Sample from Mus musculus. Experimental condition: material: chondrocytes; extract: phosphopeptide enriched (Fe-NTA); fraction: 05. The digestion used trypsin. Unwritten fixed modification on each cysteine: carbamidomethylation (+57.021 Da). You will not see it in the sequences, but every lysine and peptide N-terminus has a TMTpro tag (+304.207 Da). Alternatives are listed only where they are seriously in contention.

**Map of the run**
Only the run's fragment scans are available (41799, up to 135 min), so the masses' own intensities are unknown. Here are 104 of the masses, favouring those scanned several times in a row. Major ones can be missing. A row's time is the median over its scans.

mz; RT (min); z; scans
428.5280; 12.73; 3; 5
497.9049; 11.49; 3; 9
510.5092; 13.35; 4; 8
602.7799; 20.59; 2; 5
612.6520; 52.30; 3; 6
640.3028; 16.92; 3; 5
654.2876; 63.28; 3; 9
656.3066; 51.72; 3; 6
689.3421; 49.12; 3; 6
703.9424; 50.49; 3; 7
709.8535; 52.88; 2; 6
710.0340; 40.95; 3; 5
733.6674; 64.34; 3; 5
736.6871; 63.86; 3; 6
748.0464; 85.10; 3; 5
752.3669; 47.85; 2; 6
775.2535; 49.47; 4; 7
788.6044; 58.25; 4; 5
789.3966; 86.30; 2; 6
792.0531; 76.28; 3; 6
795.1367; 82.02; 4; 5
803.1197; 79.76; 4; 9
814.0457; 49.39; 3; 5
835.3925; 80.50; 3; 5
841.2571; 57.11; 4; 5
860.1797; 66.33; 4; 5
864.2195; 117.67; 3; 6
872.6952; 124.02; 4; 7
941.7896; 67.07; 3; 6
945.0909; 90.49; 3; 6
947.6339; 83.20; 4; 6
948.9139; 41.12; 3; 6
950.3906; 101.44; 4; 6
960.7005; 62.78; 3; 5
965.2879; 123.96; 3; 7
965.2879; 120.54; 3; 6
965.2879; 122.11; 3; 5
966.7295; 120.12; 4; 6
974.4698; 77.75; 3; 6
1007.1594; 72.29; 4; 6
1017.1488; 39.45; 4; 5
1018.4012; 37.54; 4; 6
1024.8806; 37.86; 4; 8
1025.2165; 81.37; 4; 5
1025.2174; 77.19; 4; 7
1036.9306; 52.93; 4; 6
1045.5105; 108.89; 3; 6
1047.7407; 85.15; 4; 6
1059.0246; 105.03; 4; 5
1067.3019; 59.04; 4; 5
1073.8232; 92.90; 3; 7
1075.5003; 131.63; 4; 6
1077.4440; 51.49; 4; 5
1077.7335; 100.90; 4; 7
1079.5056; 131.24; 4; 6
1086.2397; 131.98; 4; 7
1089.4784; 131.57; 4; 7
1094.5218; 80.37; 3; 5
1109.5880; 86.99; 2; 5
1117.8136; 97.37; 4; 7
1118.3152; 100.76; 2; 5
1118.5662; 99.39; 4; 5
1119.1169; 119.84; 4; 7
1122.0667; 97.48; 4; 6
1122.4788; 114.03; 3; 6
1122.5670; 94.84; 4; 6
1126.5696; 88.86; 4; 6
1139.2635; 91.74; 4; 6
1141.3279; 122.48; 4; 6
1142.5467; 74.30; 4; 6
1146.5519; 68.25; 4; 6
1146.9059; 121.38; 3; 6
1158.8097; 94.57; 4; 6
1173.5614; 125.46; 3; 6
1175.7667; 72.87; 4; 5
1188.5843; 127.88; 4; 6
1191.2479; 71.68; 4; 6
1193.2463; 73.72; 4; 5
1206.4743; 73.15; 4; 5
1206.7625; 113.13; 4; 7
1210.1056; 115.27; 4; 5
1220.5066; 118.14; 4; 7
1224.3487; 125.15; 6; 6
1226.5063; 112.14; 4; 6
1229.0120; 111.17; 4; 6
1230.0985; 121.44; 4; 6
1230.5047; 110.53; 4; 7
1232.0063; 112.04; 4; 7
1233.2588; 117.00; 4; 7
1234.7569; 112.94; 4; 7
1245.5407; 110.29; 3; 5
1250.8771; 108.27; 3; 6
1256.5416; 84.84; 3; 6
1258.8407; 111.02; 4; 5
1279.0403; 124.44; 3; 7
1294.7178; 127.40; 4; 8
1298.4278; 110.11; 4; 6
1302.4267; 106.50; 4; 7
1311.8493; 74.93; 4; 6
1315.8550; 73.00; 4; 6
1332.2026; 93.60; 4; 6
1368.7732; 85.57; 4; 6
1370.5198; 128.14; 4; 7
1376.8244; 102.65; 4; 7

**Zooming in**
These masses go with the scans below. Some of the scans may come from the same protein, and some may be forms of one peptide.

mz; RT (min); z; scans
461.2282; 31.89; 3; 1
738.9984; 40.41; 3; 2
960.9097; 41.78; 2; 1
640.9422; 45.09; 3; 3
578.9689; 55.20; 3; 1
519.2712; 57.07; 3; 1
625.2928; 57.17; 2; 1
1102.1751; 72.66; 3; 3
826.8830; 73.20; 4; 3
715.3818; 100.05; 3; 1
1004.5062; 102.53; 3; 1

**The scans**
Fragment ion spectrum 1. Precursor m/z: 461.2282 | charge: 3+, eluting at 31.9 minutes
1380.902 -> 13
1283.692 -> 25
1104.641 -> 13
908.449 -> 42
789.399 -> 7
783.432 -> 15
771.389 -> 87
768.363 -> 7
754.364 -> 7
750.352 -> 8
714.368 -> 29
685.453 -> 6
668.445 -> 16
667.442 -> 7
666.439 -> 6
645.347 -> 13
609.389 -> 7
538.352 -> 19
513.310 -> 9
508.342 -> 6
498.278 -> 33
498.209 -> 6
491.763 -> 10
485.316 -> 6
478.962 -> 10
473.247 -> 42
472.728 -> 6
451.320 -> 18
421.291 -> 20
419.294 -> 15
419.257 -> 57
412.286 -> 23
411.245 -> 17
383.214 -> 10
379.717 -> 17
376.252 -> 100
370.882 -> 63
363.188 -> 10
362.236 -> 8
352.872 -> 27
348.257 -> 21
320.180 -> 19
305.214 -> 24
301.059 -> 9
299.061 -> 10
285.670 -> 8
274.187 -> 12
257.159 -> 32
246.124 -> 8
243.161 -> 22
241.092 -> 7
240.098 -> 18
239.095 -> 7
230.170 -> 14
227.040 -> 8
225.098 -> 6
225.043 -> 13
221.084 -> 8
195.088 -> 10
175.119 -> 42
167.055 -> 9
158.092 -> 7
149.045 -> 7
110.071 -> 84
Putative peptide: AHGS(ph)FSHVR
Posterior probability: 99%
Source protein: EH domain-binding protein 1-like protein 1 (Ehbp1l1, Q99MS7)
Annotation:
1380.902 -> 13 = n/a
1283.692 -> 25 = n/a
1104.641 -> 13 = n/a
908.449 -> 42 = y8-H3PO4+
789.399 -> 7 = n/a
783.432 -> 15 = n/a
771.389 -> 87 = y7-H3PO4+
768.363 -> 7 = n/a
754.364 -> 7 = n/a
750.352 -> 8 = n/a
714.368 -> 29 = y6-H3PO4+
685.453 -> 6 = n/a
668.445 -> 16 = n/a
667.442 -> 7 = n/a
666.439 -> 6 = n/a
645.347 -> 13 = y5+
609.389 -> 7 = n/a
538.352 -> 19 = n/a
513.310 -> 9 = b2+
508.342 -> 6 = n/a
498.278 -> 33 = y4+
498.209 -> 6 = n/a
491.763 -> 10 = n/a
485.316 -> 6 = a2+
478.962 -> 10 = n/a
473.247 -> 42 = n/a
472.728 -> 6 = n/a
451.320 -> 18 = n/a
421.291 -> 20 = n/a
419.294 -> 15 = n/a
419.257 -> 57 = n/a
412.286 -> 23 = n/a
411.245 -> 17 = y3+
383.214 -> 10 = n/a
379.717 -> 17 = n/a
376.252 -> 100 = b1+
370.882 -> 63 = n/a
363.188 -> 10 = n/a
362.236 -> 8 = n/a
352.872 -> 27 = n/a
348.257 -> 21 = a1+
320.180 -> 19 = b4-H3PO4++
305.214 -> 24 = whole tag
301.059 -> 9 = n/a
299.061 -> 10 = n/a
285.670 -> 8 = b3++
274.187 -> 12 = y2+
257.159 -> 32 = b2++
246.124 -> 8 = n/a
243.161 -> 22 = n/a
241.092 -> 7 = n/a
240.098 -> 18 = n/a
239.095 -> 7 = n/a
230.170 -> 14 = n/a
227.040 -> 8 = n/a
225.098 -> 6 = internal-SH
225.043 -> 13 = n/a
221.084 -> 8 = n/a
195.088 -> 10 = internal-HG
175.119 -> 42 = y1+
167.055 -> 9 = n/a
158.092 -> 7 = y1-NH3+
149.045 -> 7 = n/a
110.071 -> 84 = imm H

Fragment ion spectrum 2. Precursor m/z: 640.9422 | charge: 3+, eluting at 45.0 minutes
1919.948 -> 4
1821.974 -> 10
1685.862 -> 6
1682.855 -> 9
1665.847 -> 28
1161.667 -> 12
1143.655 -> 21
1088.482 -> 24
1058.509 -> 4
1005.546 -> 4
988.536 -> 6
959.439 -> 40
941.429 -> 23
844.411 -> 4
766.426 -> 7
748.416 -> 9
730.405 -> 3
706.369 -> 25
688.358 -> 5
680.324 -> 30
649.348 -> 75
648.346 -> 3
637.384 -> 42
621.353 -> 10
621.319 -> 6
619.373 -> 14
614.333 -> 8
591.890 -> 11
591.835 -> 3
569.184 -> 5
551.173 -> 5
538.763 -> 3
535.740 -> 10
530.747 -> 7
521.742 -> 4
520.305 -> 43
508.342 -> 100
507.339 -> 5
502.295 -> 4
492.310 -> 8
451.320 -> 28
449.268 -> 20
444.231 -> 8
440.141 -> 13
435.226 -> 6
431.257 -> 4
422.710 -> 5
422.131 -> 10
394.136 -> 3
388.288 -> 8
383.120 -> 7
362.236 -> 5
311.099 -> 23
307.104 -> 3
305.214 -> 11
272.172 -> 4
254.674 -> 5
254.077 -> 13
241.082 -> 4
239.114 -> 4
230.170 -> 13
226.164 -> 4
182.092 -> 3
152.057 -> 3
Putative peptide: GSAEGS(ph)S(ph)DEEGK
Posterior probability: 99%
Source protein: Hepatoma-derived growth factor (Hdgf, P51859)
Annotation:
1919.948 -> 4 = n/a
1821.974 -> 10 = n/a
1685.862 -> 6 = n/a
1682.855 -> 9 = n/a
1665.847 -> 28 = n/a
1161.667 -> 12 = n/a
1143.655 -> 21 = n/a
1088.482 -> 24 = n/a
1058.509 -> 4 = n/a
1005.546 -> 4 = n/a
988.536 -> 6 = n/a
959.439 -> 40 = n/a
941.429 -> 23 = n/a
844.411 -> 4 = n/a
766.426 -> 7 = y4+
748.416 -> 9 = y4-H2O+
730.405 -> 3 = n/a
706.369 -> 25 = b5+
688.358 -> 5 = b5-H2O+
680.324 -> 30 = n/a
649.348 -> 75 = b4+
648.346 -> 3 = n/a
637.384 -> 42 = y3+
621.353 -> 10 = a4+
621.319 -> 6 = n/a
619.373 -> 14 = y3-H2O+
614.333 -> 8 = n/a
591.890 -> 11 = n/a
591.835 -> 3 = n/a
569.184 -> 5 = n/a
551.173 -> 5 = n/a
538.763 -> 3 = n/a
535.740 -> 10 = n/a
530.747 -> 7 = n/a
521.742 -> 4 = n/a
520.305 -> 43 = b3+
508.342 -> 100 = y2+
507.339 -> 5 = n/a
502.295 -> 4 = b3-H2O+
492.310 -> 8 = a3+
451.320 -> 28 = y1+
449.268 -> 20 = b2+
444.231 -> 8 = n/a
440.141 -> 13 = n/a
435.226 -> 6 = n/a
431.257 -> 4 = b2-H2O+
422.710 -> 5 = n/a
422.131 -> 10 = n/a
394.136 -> 3 = n/a
388.288 -> 8 = n/a
383.120 -> 7 = n/a
362.236 -> 5 = b1+
311.099 -> 23 = n/a
307.104 -> 3 = n/a
305.214 -> 11 = whole tag
272.172 -> 4 = n/a
254.674 -> 5 = y2++
254.077 -> 13 = n/a
241.082 -> 4 = n/a
239.114 -> 4 = n/a
230.170 -> 13 = n/a
226.164 -> 4 = y1++
182.092 -> 3 = n/a
152.057 -> 3 = n/a

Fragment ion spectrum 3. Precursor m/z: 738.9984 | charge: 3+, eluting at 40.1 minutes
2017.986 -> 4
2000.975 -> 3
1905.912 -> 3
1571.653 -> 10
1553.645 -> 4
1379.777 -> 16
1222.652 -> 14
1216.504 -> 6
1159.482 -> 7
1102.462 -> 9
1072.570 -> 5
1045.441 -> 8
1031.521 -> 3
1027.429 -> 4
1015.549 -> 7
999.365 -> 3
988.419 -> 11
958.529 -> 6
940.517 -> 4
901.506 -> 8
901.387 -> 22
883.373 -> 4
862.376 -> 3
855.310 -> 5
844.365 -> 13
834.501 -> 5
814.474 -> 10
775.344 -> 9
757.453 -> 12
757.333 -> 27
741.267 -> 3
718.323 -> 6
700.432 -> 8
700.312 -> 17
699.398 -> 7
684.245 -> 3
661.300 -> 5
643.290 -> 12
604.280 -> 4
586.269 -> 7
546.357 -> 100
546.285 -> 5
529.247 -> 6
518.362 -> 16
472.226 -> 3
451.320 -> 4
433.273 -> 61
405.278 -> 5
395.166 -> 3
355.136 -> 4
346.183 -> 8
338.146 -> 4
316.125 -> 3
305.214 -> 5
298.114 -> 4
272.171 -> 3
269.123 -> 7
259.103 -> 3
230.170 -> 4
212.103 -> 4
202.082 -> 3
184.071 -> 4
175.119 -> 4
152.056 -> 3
Putative peptide: QIPGGGSGGGGSGSGGGGGGS(ph)GGGR
Posterior probability: 99%
Source protein: Signal recognition particle subunit SRP68 (Srp68, Q8BMA6)
Annotation:
2017.986 -> 4 = n/a
2000.975 -> 3 = n/a
1905.912 -> 3 = n/a
1571.653 -> 10 = y23-H3PO4+
1553.645 -> 4 = n/a
1379.777 -> 16 = n/a
1222.652 -> 14 = n/a
1216.504 -> 6 = y18-H3PO4+
1159.482 -> 7 = y17-H3PO4+
1102.462 -> 9 = y16-H3PO4+
1072.570 -> 5 = b10+
1045.441 -> 8 = y15-H3PO4+
1031.521 -> 3 = n/a
1027.429 -> 4 = n/a
1015.549 -> 7 = b9+
999.365 -> 3 = y13+
988.419 -> 11 = y14-H3PO4+
958.529 -> 6 = b8+
940.517 -> 4 = b8-H2O+
901.506 -> 8 = b7+
901.387 -> 22 = y13-H3PO4+
883.373 -> 4 = n/a
862.376 -> 3 = n/a
855.310 -> 5 = y11+
844.365 -> 13 = y12-H3PO4+
834.501 -> 5 = n/a
814.474 -> 10 = b6+
775.344 -> 9 = n/a
757.453 -> 12 = b5+
757.333 -> 27 = y11-H3PO4+
741.267 -> 3 = y9+
718.323 -> 6 = n/a
700.432 -> 8 = b4+
700.312 -> 17 = y10-H3PO4+
699.398 -> 7 = n/a
684.245 -> 3 = y8+
661.300 -> 5 = n/a
643.290 -> 12 = y9-H3PO4+
604.280 -> 4 = n/a
586.269 -> 7 = y8-H3PO4+
546.357 -> 100 = b2+
546.285 -> 5 = n/a
529.247 -> 6 = y7-H3PO4+
518.362 -> 16 = a2+
472.226 -> 3 = y6-H3PO4+
451.320 -> 4 = n/a
433.273 -> 61 = b1+
405.278 -> 5 = a1+
395.166 -> 3 = n/a
355.136 -> 4 = n/a
346.183 -> 8 = y4+
338.146 -> 4 = n/a
316.125 -> 3 = n/a
305.214 -> 5 = whole tag
298.114 -> 4 = n/a
272.171 -> 3 = n/a
269.123 -> 7 = internal-PGGG
259.103 -> 3 = internal-GGGS
230.170 -> 4 = n/a
212.103 -> 4 = internal-PGG
202.082 -> 3 = internal-GGS
184.071 -> 4 = internal-GGS-H2O
175.119 -> 4 = y1+
152.056 -> 3 = n/a

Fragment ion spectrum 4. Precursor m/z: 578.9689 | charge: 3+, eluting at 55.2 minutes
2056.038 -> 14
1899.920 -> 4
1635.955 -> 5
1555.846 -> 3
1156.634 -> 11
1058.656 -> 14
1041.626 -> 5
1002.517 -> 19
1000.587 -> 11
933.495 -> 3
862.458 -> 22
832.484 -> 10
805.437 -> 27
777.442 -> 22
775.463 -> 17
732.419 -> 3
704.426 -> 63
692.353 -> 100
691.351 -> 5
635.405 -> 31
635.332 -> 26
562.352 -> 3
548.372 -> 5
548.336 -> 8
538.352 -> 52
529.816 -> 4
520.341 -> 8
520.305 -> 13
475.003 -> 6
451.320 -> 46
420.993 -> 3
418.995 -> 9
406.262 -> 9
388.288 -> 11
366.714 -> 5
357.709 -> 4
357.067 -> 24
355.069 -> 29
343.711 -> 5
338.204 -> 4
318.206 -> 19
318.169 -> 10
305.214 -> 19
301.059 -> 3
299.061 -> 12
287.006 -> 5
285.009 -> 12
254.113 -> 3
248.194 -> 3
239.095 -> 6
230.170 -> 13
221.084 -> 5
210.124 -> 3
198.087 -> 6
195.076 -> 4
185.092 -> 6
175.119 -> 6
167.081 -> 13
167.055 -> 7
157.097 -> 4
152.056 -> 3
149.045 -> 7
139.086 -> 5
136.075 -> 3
Putative peptide: TNDGIGAS(ph)PSK
Posterior probability: 99%
Source protein: Transcription factor E2F6 (E2f6, O54917)
Annotation:
2056.038 -> 14 = n/a
1899.920 -> 4 = n/a
1635.955 -> 5 = n/a
1555.846 -> 3 = n/a
1156.634 -> 11 = n/a
1058.656 -> 14 = n/a
1041.626 -> 5 = n/a
1002.517 -> 19 = b8-H3PO4+
1000.587 -> 11 = n/a
933.495 -> 3 = b7+
862.458 -> 22 = b6+
832.484 -> 10 = y6-H3PO4+
805.437 -> 27 = b5+
777.442 -> 22 = a5+
775.463 -> 17 = y5-H3PO4+
732.419 -> 3 = n/a
704.426 -> 63 = y4-H3PO4+
692.353 -> 100 = b4+
691.351 -> 5 = n/a
635.405 -> 31 = y3+
635.332 -> 26 = b3+
562.352 -> 3 = n/a
548.372 -> 5 = n/a
548.336 -> 8 = n/a
538.352 -> 52 = y2+
529.816 -> 4 = n/a
520.341 -> 8 = y2-H2O+
520.305 -> 13 = b2+
475.003 -> 6 = n/a
451.320 -> 46 = y1+
420.993 -> 3 = n/a
418.995 -> 9 = n/a
406.262 -> 9 = b1+
388.288 -> 11 = n/a
366.714 -> 5 = n/a
357.709 -> 4 = n/a
357.067 -> 24 = n/a
355.069 -> 29 = n/a
343.711 -> 5 = n/a
338.204 -> 4 = n/a
318.206 -> 19 = y3++
318.169 -> 10 = n/a
305.214 -> 19 = whole tag
301.059 -> 3 = n/a
299.061 -> 12 = n/a
287.006 -> 5 = n/a
285.009 -> 12 = n/a
254.113 -> 3 = n/a
248.194 -> 3 = n/a
239.095 -> 6 = n/a
230.170 -> 13 = n/a
221.084 -> 5 = n/a
210.124 -> 3 = n/a
198.087 -> 6 = n/a
195.076 -> 4 = n/a
185.092 -> 6 = internal-PS
175.119 -> 6 = n/a
167.081 -> 13 = internal-PS-H2O
167.055 -> 7 = n/a
157.097 -> 4 = internal-PS-CO
152.056 -> 3 = n/a
149.045 -> 7 = n/a
139.086 -> 5 = n/a
136.075 -> 3 = n/a

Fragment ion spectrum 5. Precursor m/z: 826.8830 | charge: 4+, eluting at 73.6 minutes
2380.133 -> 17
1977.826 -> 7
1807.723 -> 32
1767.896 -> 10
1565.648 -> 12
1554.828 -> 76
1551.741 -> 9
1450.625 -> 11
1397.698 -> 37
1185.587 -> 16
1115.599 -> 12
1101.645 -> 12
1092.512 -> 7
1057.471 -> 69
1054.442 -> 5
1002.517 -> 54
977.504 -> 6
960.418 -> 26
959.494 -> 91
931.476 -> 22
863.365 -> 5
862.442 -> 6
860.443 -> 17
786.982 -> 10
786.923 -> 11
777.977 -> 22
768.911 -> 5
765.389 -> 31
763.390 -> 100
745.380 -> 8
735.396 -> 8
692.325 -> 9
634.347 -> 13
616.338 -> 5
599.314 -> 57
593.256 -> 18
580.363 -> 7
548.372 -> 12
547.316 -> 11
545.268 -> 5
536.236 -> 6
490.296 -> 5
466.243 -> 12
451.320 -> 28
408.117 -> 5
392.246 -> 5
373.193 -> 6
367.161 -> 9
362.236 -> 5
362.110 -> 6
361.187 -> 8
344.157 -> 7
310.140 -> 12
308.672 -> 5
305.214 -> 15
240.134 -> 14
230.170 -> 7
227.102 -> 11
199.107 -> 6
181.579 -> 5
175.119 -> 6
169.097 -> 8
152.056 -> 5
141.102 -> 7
Putative peptide: GQGSEPAAITGGQVGPET(ph)PEPPPS(ph)PPETR
Posterior probability: 80%
Close rivals: GQGSEPAAIT(ph)GGQVGPETPEPPPS(ph)PPETR - 15%
Localization is not certain.
Source protein: EH domain-binding protein 1-like protein 1 (Ehbp1l1, Q99MS7)
Annotation for the leading candidate:
2380.133 -> 17 = n/a
1977.826 -> 7 = n/a
1807.723 -> 32 = n/a
1767.896 -> 10 = n/a
1565.648 -> 12 = n/a
1554.828 -> 76 = n/a
1551.741 -> 9 = n/a
1450.625 -> 11 = n/a
1397.698 -> 37 = n/a
1185.587 -> 16 = y11-H3PO4+
1115.599 -> 12 = b9+
1101.645 -> 12 = n/a
1092.512 -> 7 = n/a
1057.471 -> 69 = y9+
1054.442 -> 5 = n/a
1002.517 -> 54 = b8+
977.504 -> 6 = n/a
960.418 -> 26 = y8+
959.494 -> 91 = y9-H3PO4+
931.476 -> 22 = b7+
863.365 -> 5 = y7+
862.442 -> 6 = y8-H3PO4+
860.443 -> 17 = b6+
786.982 -> 10 = n/a
786.923 -> 11 = n/a
777.977 -> 22 = n/a
768.911 -> 5 = n/a
765.389 -> 31 = y7-H3PO4+
763.390 -> 100 = b5+
745.380 -> 8 = b5-H2O+
735.396 -> 8 = a5+
692.325 -> 9 = n/a
634.347 -> 13 = b4+
616.338 -> 5 = b4-H2O+
599.314 -> 57 = y5+
593.256 -> 18 = n/a
580.363 -> 7 = n/a
548.372 -> 12 = n/a
547.316 -> 11 = b3+
545.268 -> 5 = n/a
536.236 -> 6 = n/a
490.296 -> 5 = b2+
466.243 -> 12 = n/a
451.320 -> 28 = n/a
408.117 -> 5 = internal-PET(ph)
392.246 -> 5 = n/a
373.193 -> 6 = n/a
367.161 -> 9 = n/a
362.236 -> 5 = b1+
362.110 -> 6 = internal-PPS(ph)
361.187 -> 8 = n/a
344.157 -> 7 = internal-TGGQ
310.140 -> 12 = n/a
308.672 -> 5 = n/a
305.214 -> 15 = whole tag
240.134 -> 14 = internal-PAA
230.170 -> 7 = n/a
227.102 -> 11 = internal-EP
199.107 -> 6 = internal-EP-CO
181.579 -> 5 = n/a
175.119 -> 6 = y1+
169.097 -> 8 = internal-PA
152.056 -> 5 = n/a
141.102 -> 7 = internal-PA-CO

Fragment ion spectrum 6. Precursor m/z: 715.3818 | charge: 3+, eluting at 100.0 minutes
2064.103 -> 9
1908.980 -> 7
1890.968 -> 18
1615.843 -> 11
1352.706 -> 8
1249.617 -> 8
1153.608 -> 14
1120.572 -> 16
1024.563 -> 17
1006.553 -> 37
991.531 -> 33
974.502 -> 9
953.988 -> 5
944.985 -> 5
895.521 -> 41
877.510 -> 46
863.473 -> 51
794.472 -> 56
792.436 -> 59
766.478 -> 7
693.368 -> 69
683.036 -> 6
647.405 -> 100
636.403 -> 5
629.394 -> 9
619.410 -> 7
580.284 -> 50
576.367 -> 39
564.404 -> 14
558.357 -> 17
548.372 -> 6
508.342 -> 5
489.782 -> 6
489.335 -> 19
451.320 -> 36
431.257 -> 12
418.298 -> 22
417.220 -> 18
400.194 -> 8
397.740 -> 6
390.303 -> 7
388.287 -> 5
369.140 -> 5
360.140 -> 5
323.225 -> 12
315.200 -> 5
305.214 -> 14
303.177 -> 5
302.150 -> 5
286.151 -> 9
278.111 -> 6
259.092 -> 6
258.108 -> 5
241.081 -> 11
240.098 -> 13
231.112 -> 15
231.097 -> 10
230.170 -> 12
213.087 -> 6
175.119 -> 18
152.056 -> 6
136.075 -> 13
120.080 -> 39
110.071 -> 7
Putative peptide: LASAFTEEQAVLYNQR
Posterior probability: 99%
Source protein: Signal recognition particle subunit SRP68 (Srp68, Q8BMA6)
Annotation:
2064.103 -> 9 = n/a
1908.980 -> 7 = n/a
1890.968 -> 18 = n/a
1615.843 -> 11 = n/a
1352.706 -> 8 = b10+
1249.617 -> 8 = y10+
1153.608 -> 14 = b8+
1120.572 -> 16 = y9+
1024.563 -> 17 = b7+
1006.553 -> 37 = b7-H2O+
991.531 -> 33 = y8+
974.502 -> 9 = y8-NH3+
953.988 -> 5 = n/a
944.985 -> 5 = n/a
895.521 -> 41 = b6+
877.510 -> 46 = b6-H2O+
863.473 -> 51 = y7+
794.472 -> 56 = b5+
792.436 -> 59 = y6+
766.478 -> 7 = a5+
693.368 -> 69 = y5+
683.036 -> 6 = n/a
647.405 -> 100 = b4+
636.403 -> 5 = n/a
629.394 -> 9 = b4-H2O+
619.410 -> 7 = a4+
580.284 -> 50 = y4+
576.367 -> 39 = b3+
564.404 -> 14 = n/a
558.357 -> 17 = b3-H2O+
548.372 -> 6 = a3+
508.342 -> 5 = n/a
489.782 -> 6 = n/a
489.335 -> 19 = b2+
451.320 -> 36 = n/a
431.257 -> 12 = n/a
418.298 -> 22 = b1+
417.220 -> 18 = y3+
400.194 -> 8 = y3-NH3+
397.740 -> 6 = n/a
390.303 -> 7 = a1+
388.287 -> 5 = n/a
369.140 -> 5 = n/a
360.140 -> 5 = internal-TEE
323.225 -> 12 = n/a
315.200 -> 5 = n/a
305.214 -> 14 = whole tag
303.177 -> 5 = y2+
302.150 -> 5 = n/a
286.151 -> 9 = y2-NH3+
278.111 -> 6 = n/a
259.092 -> 6 = internal-EE
258.108 -> 5 = internal-EQ
241.081 -> 11 = internal-EE-H2O
240.098 -> 13 = internal-EQ-H2O
231.112 -> 15 = n/a
231.097 -> 10 = internal-TE
230.170 -> 12 = n/a
213.087 -> 6 = internal-TE-H2O
175.119 -> 18 = y1+
152.056 -> 6 = n/a
136.075 -> 13 = imm Y
120.080 -> 39 = imm F
110.071 -> 7 = n/a

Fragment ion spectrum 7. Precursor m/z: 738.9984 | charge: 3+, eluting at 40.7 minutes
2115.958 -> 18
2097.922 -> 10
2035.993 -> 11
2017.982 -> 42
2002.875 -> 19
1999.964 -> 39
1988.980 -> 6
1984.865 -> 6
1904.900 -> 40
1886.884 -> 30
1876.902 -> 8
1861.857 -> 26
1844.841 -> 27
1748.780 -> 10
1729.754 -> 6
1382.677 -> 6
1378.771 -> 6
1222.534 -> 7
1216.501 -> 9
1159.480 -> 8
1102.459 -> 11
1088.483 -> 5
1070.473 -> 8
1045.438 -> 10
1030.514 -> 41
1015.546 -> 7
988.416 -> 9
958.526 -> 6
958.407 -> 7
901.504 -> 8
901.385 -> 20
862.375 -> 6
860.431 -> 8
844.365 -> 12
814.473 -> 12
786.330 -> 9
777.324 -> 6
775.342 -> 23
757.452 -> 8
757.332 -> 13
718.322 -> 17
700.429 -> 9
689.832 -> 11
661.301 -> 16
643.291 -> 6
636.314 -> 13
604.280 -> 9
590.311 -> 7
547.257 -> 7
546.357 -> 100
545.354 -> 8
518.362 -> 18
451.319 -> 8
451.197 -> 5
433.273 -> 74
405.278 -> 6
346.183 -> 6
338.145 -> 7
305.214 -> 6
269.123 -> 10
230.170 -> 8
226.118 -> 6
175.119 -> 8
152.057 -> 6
Same precursor as scan 3. A modification may sit on another residue here, which would move the fragments between the two sites. Recurring here: that scan's b4+, b5+, b6+, b7+, b8+, b9+, y1+ and y4+.
Putative peptide: QIPGGGSGGGGSGS(ph)GGGGGGSGGGR
Posterior probability: 85%
Close rivals: QIPGGGSGGGGS(ph)GSGGGGGGSGGGR - 10%
Localization is not certain.
Source protein: Signal recognition particle subunit SRP68 (Srp68, Q8BMA6)
Annotation for the leading candidate:
2115.958 -> 18 = n/a
2097.922 -> 10 = n/a
2035.993 -> 11 = n/a
2017.982 -> 42 = n/a
2002.875 -> 19 = n/a
1999.964 -> 39 = n/a
1988.980 -> 6 = n/a
1984.865 -> 6 = n/a
1904.900 -> 40 = n/a
1886.884 -> 30 = n/a
1876.902 -> 8 = n/a
1861.857 -> 26 = n/a
1844.841 -> 27 = n/a
1748.780 -> 10 = n/a
1729.754 -> 6 = n/a
1382.677 -> 6 = n/a
1378.771 -> 6 = n/a
1222.534 -> 7 = n/a
1216.501 -> 9 = y18-H3PO4+
1159.480 -> 8 = y17-H3PO4+
1102.459 -> 11 = y16-H3PO4+
1088.483 -> 5 = n/a
1070.473 -> 8 = n/a
1045.438 -> 10 = y15-H3PO4+
1030.514 -> 41 = n/a
1015.546 -> 7 = b9+
988.416 -> 9 = y14-H3PO4+
958.526 -> 6 = b8+
958.407 -> 7 = n/a
901.504 -> 8 = b7+
901.385 -> 20 = y13-H3PO4+
862.375 -> 6 = n/a
860.431 -> 8 = n/a
844.365 -> 12 = y12-H3PO4+
814.473 -> 12 = b6+
786.330 -> 9 = y23-H3PO4++
777.324 -> 6 = n/a
775.342 -> 23 = y11+
757.452 -> 8 = b5+
757.332 -> 13 = y11-H2O+
718.322 -> 17 = y10+
700.429 -> 9 = b4+
689.832 -> 11 = n/a
661.301 -> 16 = y9+
643.291 -> 6 = y9-H2O+
636.314 -> 13 = n/a
604.280 -> 9 = y8+
590.311 -> 7 = n/a
547.257 -> 7 = y7+
546.357 -> 100 = b2+
545.354 -> 8 = n/a
518.362 -> 18 = a2+
451.319 -> 8 = n/a
451.197 -> 5 = y13-H3PO4++
433.273 -> 74 = b1+
405.278 -> 6 = a1+
346.183 -> 6 = y4+
338.145 -> 7 = n/a
305.214 -> 6 = whole tag
269.123 -> 10 = internal-PGGG
230.170 -> 8 = n/a
226.118 -> 6 = n/a
175.119 -> 8 = y1+
152.057 -> 6 = n/a

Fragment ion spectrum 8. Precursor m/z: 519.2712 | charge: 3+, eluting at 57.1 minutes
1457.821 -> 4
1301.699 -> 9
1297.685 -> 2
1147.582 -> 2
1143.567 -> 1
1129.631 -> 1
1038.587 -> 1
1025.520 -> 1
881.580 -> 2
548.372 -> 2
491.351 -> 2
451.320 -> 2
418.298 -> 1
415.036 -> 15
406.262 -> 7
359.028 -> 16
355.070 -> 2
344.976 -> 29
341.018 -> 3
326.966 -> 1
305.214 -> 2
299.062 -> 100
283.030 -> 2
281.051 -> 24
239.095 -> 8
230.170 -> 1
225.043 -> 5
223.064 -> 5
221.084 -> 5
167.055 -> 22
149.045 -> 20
Putative peptide: no reliable match

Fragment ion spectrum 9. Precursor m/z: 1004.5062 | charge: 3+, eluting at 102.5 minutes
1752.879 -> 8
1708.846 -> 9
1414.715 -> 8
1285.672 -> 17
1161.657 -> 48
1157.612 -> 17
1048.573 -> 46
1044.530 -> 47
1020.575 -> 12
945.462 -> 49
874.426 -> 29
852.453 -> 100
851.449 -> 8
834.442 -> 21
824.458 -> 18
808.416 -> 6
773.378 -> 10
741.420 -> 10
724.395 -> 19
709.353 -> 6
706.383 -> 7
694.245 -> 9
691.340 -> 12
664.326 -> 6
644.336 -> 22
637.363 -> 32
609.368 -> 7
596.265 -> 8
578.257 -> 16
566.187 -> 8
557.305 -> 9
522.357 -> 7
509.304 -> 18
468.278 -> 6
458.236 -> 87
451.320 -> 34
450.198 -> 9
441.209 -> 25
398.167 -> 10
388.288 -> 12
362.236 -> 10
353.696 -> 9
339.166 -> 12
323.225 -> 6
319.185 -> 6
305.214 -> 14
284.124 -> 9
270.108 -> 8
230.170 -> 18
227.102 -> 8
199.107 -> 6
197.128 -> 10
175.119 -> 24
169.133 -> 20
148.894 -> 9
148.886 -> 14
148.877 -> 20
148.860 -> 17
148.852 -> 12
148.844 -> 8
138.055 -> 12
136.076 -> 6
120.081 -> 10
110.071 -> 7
Putative peptide: GFQSQPVLPTS(ph)AEQIVATESVPGER
Posterior probability: 65%
Close rivals: GFQSQPVLPT(ph)SAEQIVATESVPGER - 35%
Localization is not certain.
Source protein: Lysosomal-trafficking regulator (Lyst, P97412)
Annotation for the leading candidate:
1752.879 -> 8 = y17-H3PO4+
1708.846 -> 9 = n/a
1414.715 -> 8 = y13+
1285.672 -> 17 = y12+
1161.657 -> 48 = b8+
1157.612 -> 17 = y11+
1048.573 -> 46 = b7+
1044.530 -> 47 = y10+
1020.575 -> 12 = a7+
945.462 -> 49 = y9+
874.426 -> 29 = y8+
852.453 -> 100 = b5+
851.449 -> 8 = n/a
834.442 -> 21 = b5-H2O+
824.458 -> 18 = a5+
808.416 -> 6 = n/a
773.378 -> 10 = y7+
741.420 -> 10 = n/a
724.395 -> 19 = b4+
709.353 -> 6 = n/a
706.383 -> 7 = b4-H2O+
694.245 -> 9 = internal-PTS(ph)AEQ
691.340 -> 12 = n/a
664.326 -> 6 = n/a
644.336 -> 22 = y6+
637.363 -> 32 = b3+
609.368 -> 7 = a3+
596.265 -> 8 = n/a
578.257 -> 16 = n/a
566.187 -> 8 = internal-PTS(ph)AE
557.305 -> 9 = y5+
522.357 -> 7 = n/a
509.304 -> 18 = b2+
468.278 -> 6 = n/a
458.236 -> 87 = y4+
451.320 -> 34 = n/a
450.198 -> 9 = n/a
441.209 -> 25 = y4-NH3+
398.167 -> 10 = n/a
388.288 -> 12 = n/a
362.236 -> 10 = b1+
353.696 -> 9 = n/a
339.166 -> 12 = n/a
323.225 -> 6 = n/a
319.185 -> 6 = n/a
305.214 -> 14 = whole tag
284.124 -> 9 = internal-PGE
270.108 -> 8 = n/a
230.170 -> 18 = n/a
227.102 -> 8 = n/a
199.107 -> 6 = internal-PT
197.128 -> 10 = internal-PV
175.119 -> 24 = y1+
169.133 -> 20 = internal-PV-CO
148.894 -> 9 = n/a
148.886 -> 14 = n/a
148.877 -> 20 = n/a
148.860 -> 17 = n/a
148.852 -> 12 = n/a
148.844 -> 8 = n/a
138.055 -> 12 = n/a
136.076 -> 6 = n/a
120.081 -> 10 = imm F
110.071 -> 7 = n/a

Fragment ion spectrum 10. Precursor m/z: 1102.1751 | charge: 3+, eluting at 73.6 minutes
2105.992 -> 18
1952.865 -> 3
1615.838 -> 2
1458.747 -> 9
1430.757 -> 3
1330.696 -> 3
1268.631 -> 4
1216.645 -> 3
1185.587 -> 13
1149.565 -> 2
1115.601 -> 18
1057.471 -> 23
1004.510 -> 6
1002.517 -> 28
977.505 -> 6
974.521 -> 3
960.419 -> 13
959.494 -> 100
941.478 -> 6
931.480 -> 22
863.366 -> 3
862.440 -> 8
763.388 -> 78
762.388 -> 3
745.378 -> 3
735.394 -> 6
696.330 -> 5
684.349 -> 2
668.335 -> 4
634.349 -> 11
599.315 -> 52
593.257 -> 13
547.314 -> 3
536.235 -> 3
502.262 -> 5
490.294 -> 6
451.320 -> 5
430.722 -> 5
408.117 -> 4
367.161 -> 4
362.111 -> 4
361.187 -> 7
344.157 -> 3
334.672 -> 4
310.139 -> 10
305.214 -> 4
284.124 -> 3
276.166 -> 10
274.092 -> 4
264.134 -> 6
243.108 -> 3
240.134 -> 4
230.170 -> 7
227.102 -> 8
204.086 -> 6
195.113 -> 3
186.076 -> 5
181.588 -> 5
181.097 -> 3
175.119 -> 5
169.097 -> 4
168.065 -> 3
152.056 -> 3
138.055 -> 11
Putative peptide: GQGSEPAAITGGQVGPET(ph)PEPPPS(ph)PPETR
Posterior probability: 99%
Source protein: EH domain-binding protein 1-like protein 1 (Ehbp1l1, Q99MS7)
Annotation:
2105.992 -> 18 = n/a
1952.865 -> 3 = n/a
1615.838 -> 2 = n/a
1458.747 -> 9 = b13+
1430.757 -> 3 = a13+
1330.696 -> 3 = b12+
1268.631 -> 4 = n/a
1216.645 -> 3 = b10+
1185.587 -> 13 = y11-H3PO4+
1149.565 -> 2 = n/a
1115.601 -> 18 = b9+
1057.471 -> 23 = y9+
1004.510 -> 6 = n/a
1002.517 -> 28 = b8+
977.505 -> 6 = n/a
974.521 -> 3 = a8+
960.419 -> 13 = y8+
959.494 -> 100 = y9-H3PO4+
941.478 -> 6 = n/a
931.480 -> 22 = b7+
863.366 -> 3 = y7+
862.440 -> 8 = y8-H3PO4+
763.388 -> 78 = b5+
762.388 -> 3 = n/a
745.378 -> 3 = b5-H2O+
735.394 -> 6 = a5+
696.330 -> 5 = n/a
684.349 -> 2 = n/a
668.335 -> 4 = y6-H3PO4+
634.349 -> 11 = b4+
599.315 -> 52 = y5+
593.257 -> 13 = n/a
547.314 -> 3 = b3+
536.235 -> 3 = n/a
502.262 -> 5 = y4+
490.294 -> 6 = b2+
451.320 -> 5 = n/a
430.722 -> 5 = n/a
408.117 -> 4 = internal-PET(ph)
367.161 -> 4 = n/a
362.111 -> 4 = internal-PPS(ph)
361.187 -> 7 = n/a
344.157 -> 3 = internal-TGGQ
334.672 -> 4 = y6-H3PO4++
310.139 -> 10 = n/a
305.214 -> 4 = whole tag
284.124 -> 3 = internal-GPE
276.166 -> 10 = y2+
274.092 -> 4 = n/a
264.134 -> 6 = n/a
243.108 -> 3 = internal-GGQ
240.134 -> 4 = internal-PAA
230.170 -> 7 = n/a
227.102 -> 8 = internal-EP
204.086 -> 6 = n/a
195.113 -> 3 = internal-PP
186.076 -> 5 = n/a
181.588 -> 5 = n/a
181.097 -> 3 = n/a
175.119 -> 5 = y1+
169.097 -> 4 = internal-PA
168.065 -> 3 = n/a
152.056 -> 3 = n/a
138.055 -> 11 = n/a

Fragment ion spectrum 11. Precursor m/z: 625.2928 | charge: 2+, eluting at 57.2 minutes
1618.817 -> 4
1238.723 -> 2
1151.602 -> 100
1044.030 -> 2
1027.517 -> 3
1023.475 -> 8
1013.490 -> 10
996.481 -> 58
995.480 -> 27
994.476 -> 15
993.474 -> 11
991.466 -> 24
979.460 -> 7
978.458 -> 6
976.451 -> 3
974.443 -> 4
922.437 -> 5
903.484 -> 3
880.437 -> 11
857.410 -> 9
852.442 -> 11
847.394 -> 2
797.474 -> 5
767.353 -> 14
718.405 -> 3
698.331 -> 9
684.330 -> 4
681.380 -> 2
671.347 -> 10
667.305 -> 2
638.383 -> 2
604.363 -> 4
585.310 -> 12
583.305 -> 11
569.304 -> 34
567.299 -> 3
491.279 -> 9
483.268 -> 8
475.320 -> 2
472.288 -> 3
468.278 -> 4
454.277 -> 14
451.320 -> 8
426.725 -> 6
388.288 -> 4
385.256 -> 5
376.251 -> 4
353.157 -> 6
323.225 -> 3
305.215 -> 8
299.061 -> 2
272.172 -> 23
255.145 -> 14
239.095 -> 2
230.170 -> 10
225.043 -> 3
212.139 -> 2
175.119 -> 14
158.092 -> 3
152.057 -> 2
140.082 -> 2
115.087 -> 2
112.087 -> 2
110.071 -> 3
Putative peptide: YDDS(ph)IPR
Posterior probability: 99%
Source protein: Integrin alpha-6 (Itga6, Q61739)
Annotation:
1618.817 -> 4 = n/a
1238.723 -> 2 = n/a
1151.602 -> 100 = n/a
1044.030 -> 2 = n/a
1027.517 -> 3 = n/a
1023.475 -> 8 = n/a
1013.490 -> 10 = n/a
996.481 -> 58 = n/a
995.480 -> 27 = n/a
994.476 -> 15 = n/a
993.474 -> 11 = n/a
991.466 -> 24 = n/a
979.460 -> 7 = n/a
978.458 -> 6 = n/a
976.451 -> 3 = n/a
974.443 -> 4 = n/a
922.437 -> 5 = n/a
903.484 -> 3 = n/a
880.437 -> 11 = b5-H3PO4+
857.410 -> 9 = n/a
852.442 -> 11 = n/a
847.394 -> 2 = n/a
797.474 -> 5 = n/a
767.353 -> 14 = b4-H3PO4+
718.405 -> 3 = n/a
698.331 -> 9 = b3+
684.330 -> 4 = y6-H3PO4+
681.380 -> 2 = n/a
671.347 -> 10 = n/a
667.305 -> 2 = n/a
638.383 -> 2 = n/a
604.363 -> 4 = n/a
585.310 -> 12 = n/a
583.305 -> 11 = b2+
569.304 -> 34 = y5-H3PO4+
567.299 -> 3 = n/a
491.279 -> 9 = n/a
483.268 -> 8 = n/a
475.320 -> 2 = n/a
472.288 -> 3 = n/a
468.278 -> 4 = b1+
454.277 -> 14 = y4-H3PO4+
451.320 -> 8 = n/a
426.725 -> 6 = n/a
388.288 -> 4 = n/a
385.256 -> 5 = y3+
376.251 -> 4 = n/a
353.157 -> 6 = n/a
323.225 -> 3 = n/a
305.215 -> 8 = whole tag
299.061 -> 2 = n/a
272.172 -> 23 = y2+
255.145 -> 14 = y2-NH3+
239.095 -> 2 = n/a
230.170 -> 10 = n/a
225.043 -> 3 = n/a
212.139 -> 2 = n/a
175.119 -> 14 = y1+
158.092 -> 3 = y1-NH3+
152.057 -> 2 = n/a
140.082 -> 2 = n/a
115.087 -> 2 = n/a
112.087 -> 2 = imm R-NH3
110.071 -> 3 = n/a

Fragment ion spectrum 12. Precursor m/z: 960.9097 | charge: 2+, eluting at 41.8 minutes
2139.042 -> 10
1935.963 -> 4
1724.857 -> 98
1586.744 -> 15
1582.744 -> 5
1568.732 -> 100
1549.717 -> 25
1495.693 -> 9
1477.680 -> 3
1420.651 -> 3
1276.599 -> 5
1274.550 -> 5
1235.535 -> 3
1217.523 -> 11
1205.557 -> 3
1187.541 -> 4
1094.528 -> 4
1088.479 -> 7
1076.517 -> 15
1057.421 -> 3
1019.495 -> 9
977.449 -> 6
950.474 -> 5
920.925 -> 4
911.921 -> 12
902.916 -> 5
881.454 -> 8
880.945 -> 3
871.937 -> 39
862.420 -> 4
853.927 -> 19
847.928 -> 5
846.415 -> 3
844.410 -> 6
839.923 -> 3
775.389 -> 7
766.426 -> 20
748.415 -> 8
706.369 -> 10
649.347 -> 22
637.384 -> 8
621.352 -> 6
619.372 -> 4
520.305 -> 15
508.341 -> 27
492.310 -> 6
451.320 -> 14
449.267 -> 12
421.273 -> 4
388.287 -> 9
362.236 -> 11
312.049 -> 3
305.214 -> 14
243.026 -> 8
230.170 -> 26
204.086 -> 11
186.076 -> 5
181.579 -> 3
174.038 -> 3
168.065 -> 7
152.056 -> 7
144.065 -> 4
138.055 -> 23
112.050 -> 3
The same neutral mass as scan 2, in a different charge state, but 3 min earlier. The peaks in common include that scan's b2+, b3+, b4+, b5+, y1+, y2+, y3+ and y4+.
Putative peptide: GSAEGS(ph)S(ph)DEEGK
Posterior probability: 99%
Source protein: Hepatoma-derived growth factor (Hdgf, P51859)
Annotation:
2139.042 -> 10 = n/a
1935.963 -> 4 = n/a
1724.857 -> 98 = n/a
1586.744 -> 15 = n/a
1582.744 -> 5 = n/a
1568.732 -> 100 = n/a
1549.717 -> 25 = n/a
1495.693 -> 9 = n/a
1477.680 -> 3 = n/a
1420.651 -> 3 = n/a
1276.599 -> 5 = n/a
1274.550 -> 5 = n/a
1235.535 -> 3 = n/a
1217.523 -> 11 = n/a
1205.557 -> 3 = n/a
1187.541 -> 4 = n/a
1094.528 -> 4 = n/a
1088.479 -> 7 = n/a
1076.517 -> 15 = n/a
1057.421 -> 3 = b8-H3PO4+
1019.495 -> 9 = n/a
977.449 -> 6 = n/a
950.474 -> 5 = y6-H3PO4+
920.925 -> 4 = n/a
911.921 -> 12 = precursor-H3PO4++
902.916 -> 5 = n/a
881.454 -> 8 = y5+
880.945 -> 3 = n/a
871.937 -> 39 = n/a
862.420 -> 4 = n/a
853.927 -> 19 = n/a
847.928 -> 5 = n/a
846.415 -> 3 = n/a
844.410 -> 6 = n/a
839.923 -> 3 = n/a
775.389 -> 7 = b6-H3PO4+
766.426 -> 20 = y4+
748.415 -> 8 = y4-H2O+
706.369 -> 10 = b5+
649.347 -> 22 = b4+
637.384 -> 8 = y3+
621.352 -> 6 = a4+
619.372 -> 4 = y3-H2O+
520.305 -> 15 = b3+
508.341 -> 27 = y2+
492.310 -> 6 = a3+
451.320 -> 14 = y1+
449.267 -> 12 = b2+
421.273 -> 4 = a2+
388.287 -> 9 = n/a
362.236 -> 11 = b1+
312.049 -> 3 = n/a
305.214 -> 14 = whole tag
243.026 -> 8 = n/a
230.170 -> 26 = n/a
204.086 -> 11 = n/a
186.076 -> 5 = n/a
181.579 -> 3 = n/a
174.038 -> 3 = n/a
168.065 -> 7 = n/a
152.056 -> 7 = n/a
144.065 -> 4 = n/a
138.055 -> 23 = n/a
112.050 -> 3 = n/a

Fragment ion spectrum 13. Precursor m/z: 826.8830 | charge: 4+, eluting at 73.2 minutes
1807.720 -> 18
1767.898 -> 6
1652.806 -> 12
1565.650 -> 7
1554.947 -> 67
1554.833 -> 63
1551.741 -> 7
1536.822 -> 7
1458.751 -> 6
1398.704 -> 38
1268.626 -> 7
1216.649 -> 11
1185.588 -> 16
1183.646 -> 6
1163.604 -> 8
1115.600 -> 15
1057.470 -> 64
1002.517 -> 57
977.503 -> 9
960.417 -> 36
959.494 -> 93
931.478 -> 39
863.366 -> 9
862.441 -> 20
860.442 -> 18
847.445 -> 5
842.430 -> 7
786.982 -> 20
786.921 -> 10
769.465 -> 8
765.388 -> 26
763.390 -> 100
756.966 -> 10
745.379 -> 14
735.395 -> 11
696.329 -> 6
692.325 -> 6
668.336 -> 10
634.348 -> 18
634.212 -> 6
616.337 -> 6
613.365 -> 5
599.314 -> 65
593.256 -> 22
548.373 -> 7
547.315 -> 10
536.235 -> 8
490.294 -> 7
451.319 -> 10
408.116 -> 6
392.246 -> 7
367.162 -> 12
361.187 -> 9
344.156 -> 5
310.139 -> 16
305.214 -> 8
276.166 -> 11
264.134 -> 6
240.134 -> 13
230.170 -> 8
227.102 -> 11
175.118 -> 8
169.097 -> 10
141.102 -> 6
Same neutral mass as scan 10, in a different charge state and at about the same time. The peaks in common include scan 10's b10+, b13+, y1+, y2+, y5+, y7+, y8+ and y9+.
Putative peptide: GQGSEPAAITGGQVGPET(ph)PEPPPS(ph)PPETR
Posterior probability: 98%
Source protein: EH domain-binding protein 1-like protein 1 (Ehbp1l1, Q99MS7)
Annotation:
1807.720 -> 18 = n/a
1767.898 -> 6 = n/a
1652.806 -> 12 = n/a
1565.650 -> 7 = n/a
1554.947 -> 67 = n/a
1554.833 -> 63 = n/a
1551.741 -> 7 = n/a
1536.822 -> 7 = n/a
1458.751 -> 6 = b13+
1398.704 -> 38 = n/a
1268.626 -> 7 = n/a
1216.649 -> 11 = b10+
1185.588 -> 16 = y11-H3PO4+
1183.646 -> 6 = n/a
1163.604 -> 8 = n/a
1115.600 -> 15 = b9+
1057.470 -> 64 = y9+
1002.517 -> 57 = b8+
977.503 -> 9 = n/a
960.417 -> 36 = y8+
959.494 -> 93 = y9-H3PO4+
931.478 -> 39 = b7+
863.366 -> 9 = y7+
862.441 -> 20 = y8-H3PO4+
860.442 -> 18 = b6+
847.445 -> 5 = n/a
842.430 -> 7 = b6-H2O+
786.982 -> 20 = n/a
786.921 -> 10 = n/a
769.465 -> 8 = n/a
765.388 -> 26 = y7-H3PO4+
763.390 -> 100 = b5+
756.966 -> 10 = n/a
745.379 -> 14 = b5-H2O+
735.395 -> 11 = a5+
696.329 -> 6 = n/a
692.325 -> 6 = n/a
668.336 -> 10 = y6-H3PO4+
634.348 -> 18 = b4+
634.212 -> 6 = internal-PET(ph)PE
616.337 -> 6 = b4-H2O+
613.365 -> 5 = n/a
599.314 -> 65 = y5+
593.256 -> 22 = n/a
548.373 -> 7 = n/a
547.315 -> 10 = b3+
536.235 -> 8 = n/a
490.294 -> 7 = b2+
451.319 -> 10 = n/a
408.116 -> 6 = internal-PET(ph)
392.246 -> 7 = n/a
367.162 -> 12 = n/a
361.187 -> 9 = n/a
344.156 -> 5 = internal-TGGQ
310.139 -> 16 = n/a
305.214 -> 8 = whole tag
276.166 -> 11 = y2+
264.134 -> 6 = n/a
240.134 -> 13 = internal-PAA
230.170 -> 8 = n/a
227.102 -> 11 = internal-EP
175.118 -> 8 = y1+
169.097 -> 10 = internal-PA
141.102 -> 6 = internal-PA-CO

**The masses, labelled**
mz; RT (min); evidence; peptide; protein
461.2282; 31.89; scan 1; AHGS(ph)FSHVR; Ehbp1l1
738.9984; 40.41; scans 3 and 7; QIPGGGSGGGGSGSGGGGGGS(ph)GGGR; Srp68
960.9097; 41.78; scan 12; GSAEGS(ph)S(ph)DEEGK; Hdgf
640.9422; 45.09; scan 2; GSAEGS(ph)S(ph)DEEGK; Hdgf
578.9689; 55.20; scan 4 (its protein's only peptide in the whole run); TNDGIGAS(ph)PSK; E2f6 (rests on one peptide)
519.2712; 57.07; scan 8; no label; -
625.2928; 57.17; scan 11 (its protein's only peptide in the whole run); YDDS(ph)IPR; Itga6 (rests on one peptide)
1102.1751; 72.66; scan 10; GQGSEPAAITGGQVGPET(ph)PEPPPS(ph)PPETR; Ehbp1l1
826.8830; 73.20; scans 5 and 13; GQGSEPAAITGGQVGPET(ph)PEPPPS(ph)PPETR; Ehbp1l1
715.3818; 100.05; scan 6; LASAFTEEQAVLYNQR; Srp68
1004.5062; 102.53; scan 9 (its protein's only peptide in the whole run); GFQSQPVLPTS(ph)AEQIVATESVPGER (site uncertain); Lyst (rests on one peptide)

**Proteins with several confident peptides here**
- Scans 1, 5, 10 and 13: 2 peptides of EH domain-binding protein 1-like protein 1 (Ehbp1l1, Q99MS7). These scans cover residues 261-289 and 1457-1465 of its 1716 residues.
- Scans 3, 6 and 7: 2 peptides of Signal recognition particle subunit SRP68 (Srp68, Q8BMA6). These scans cover residues 6-30 and 220-235 of its 625 residues.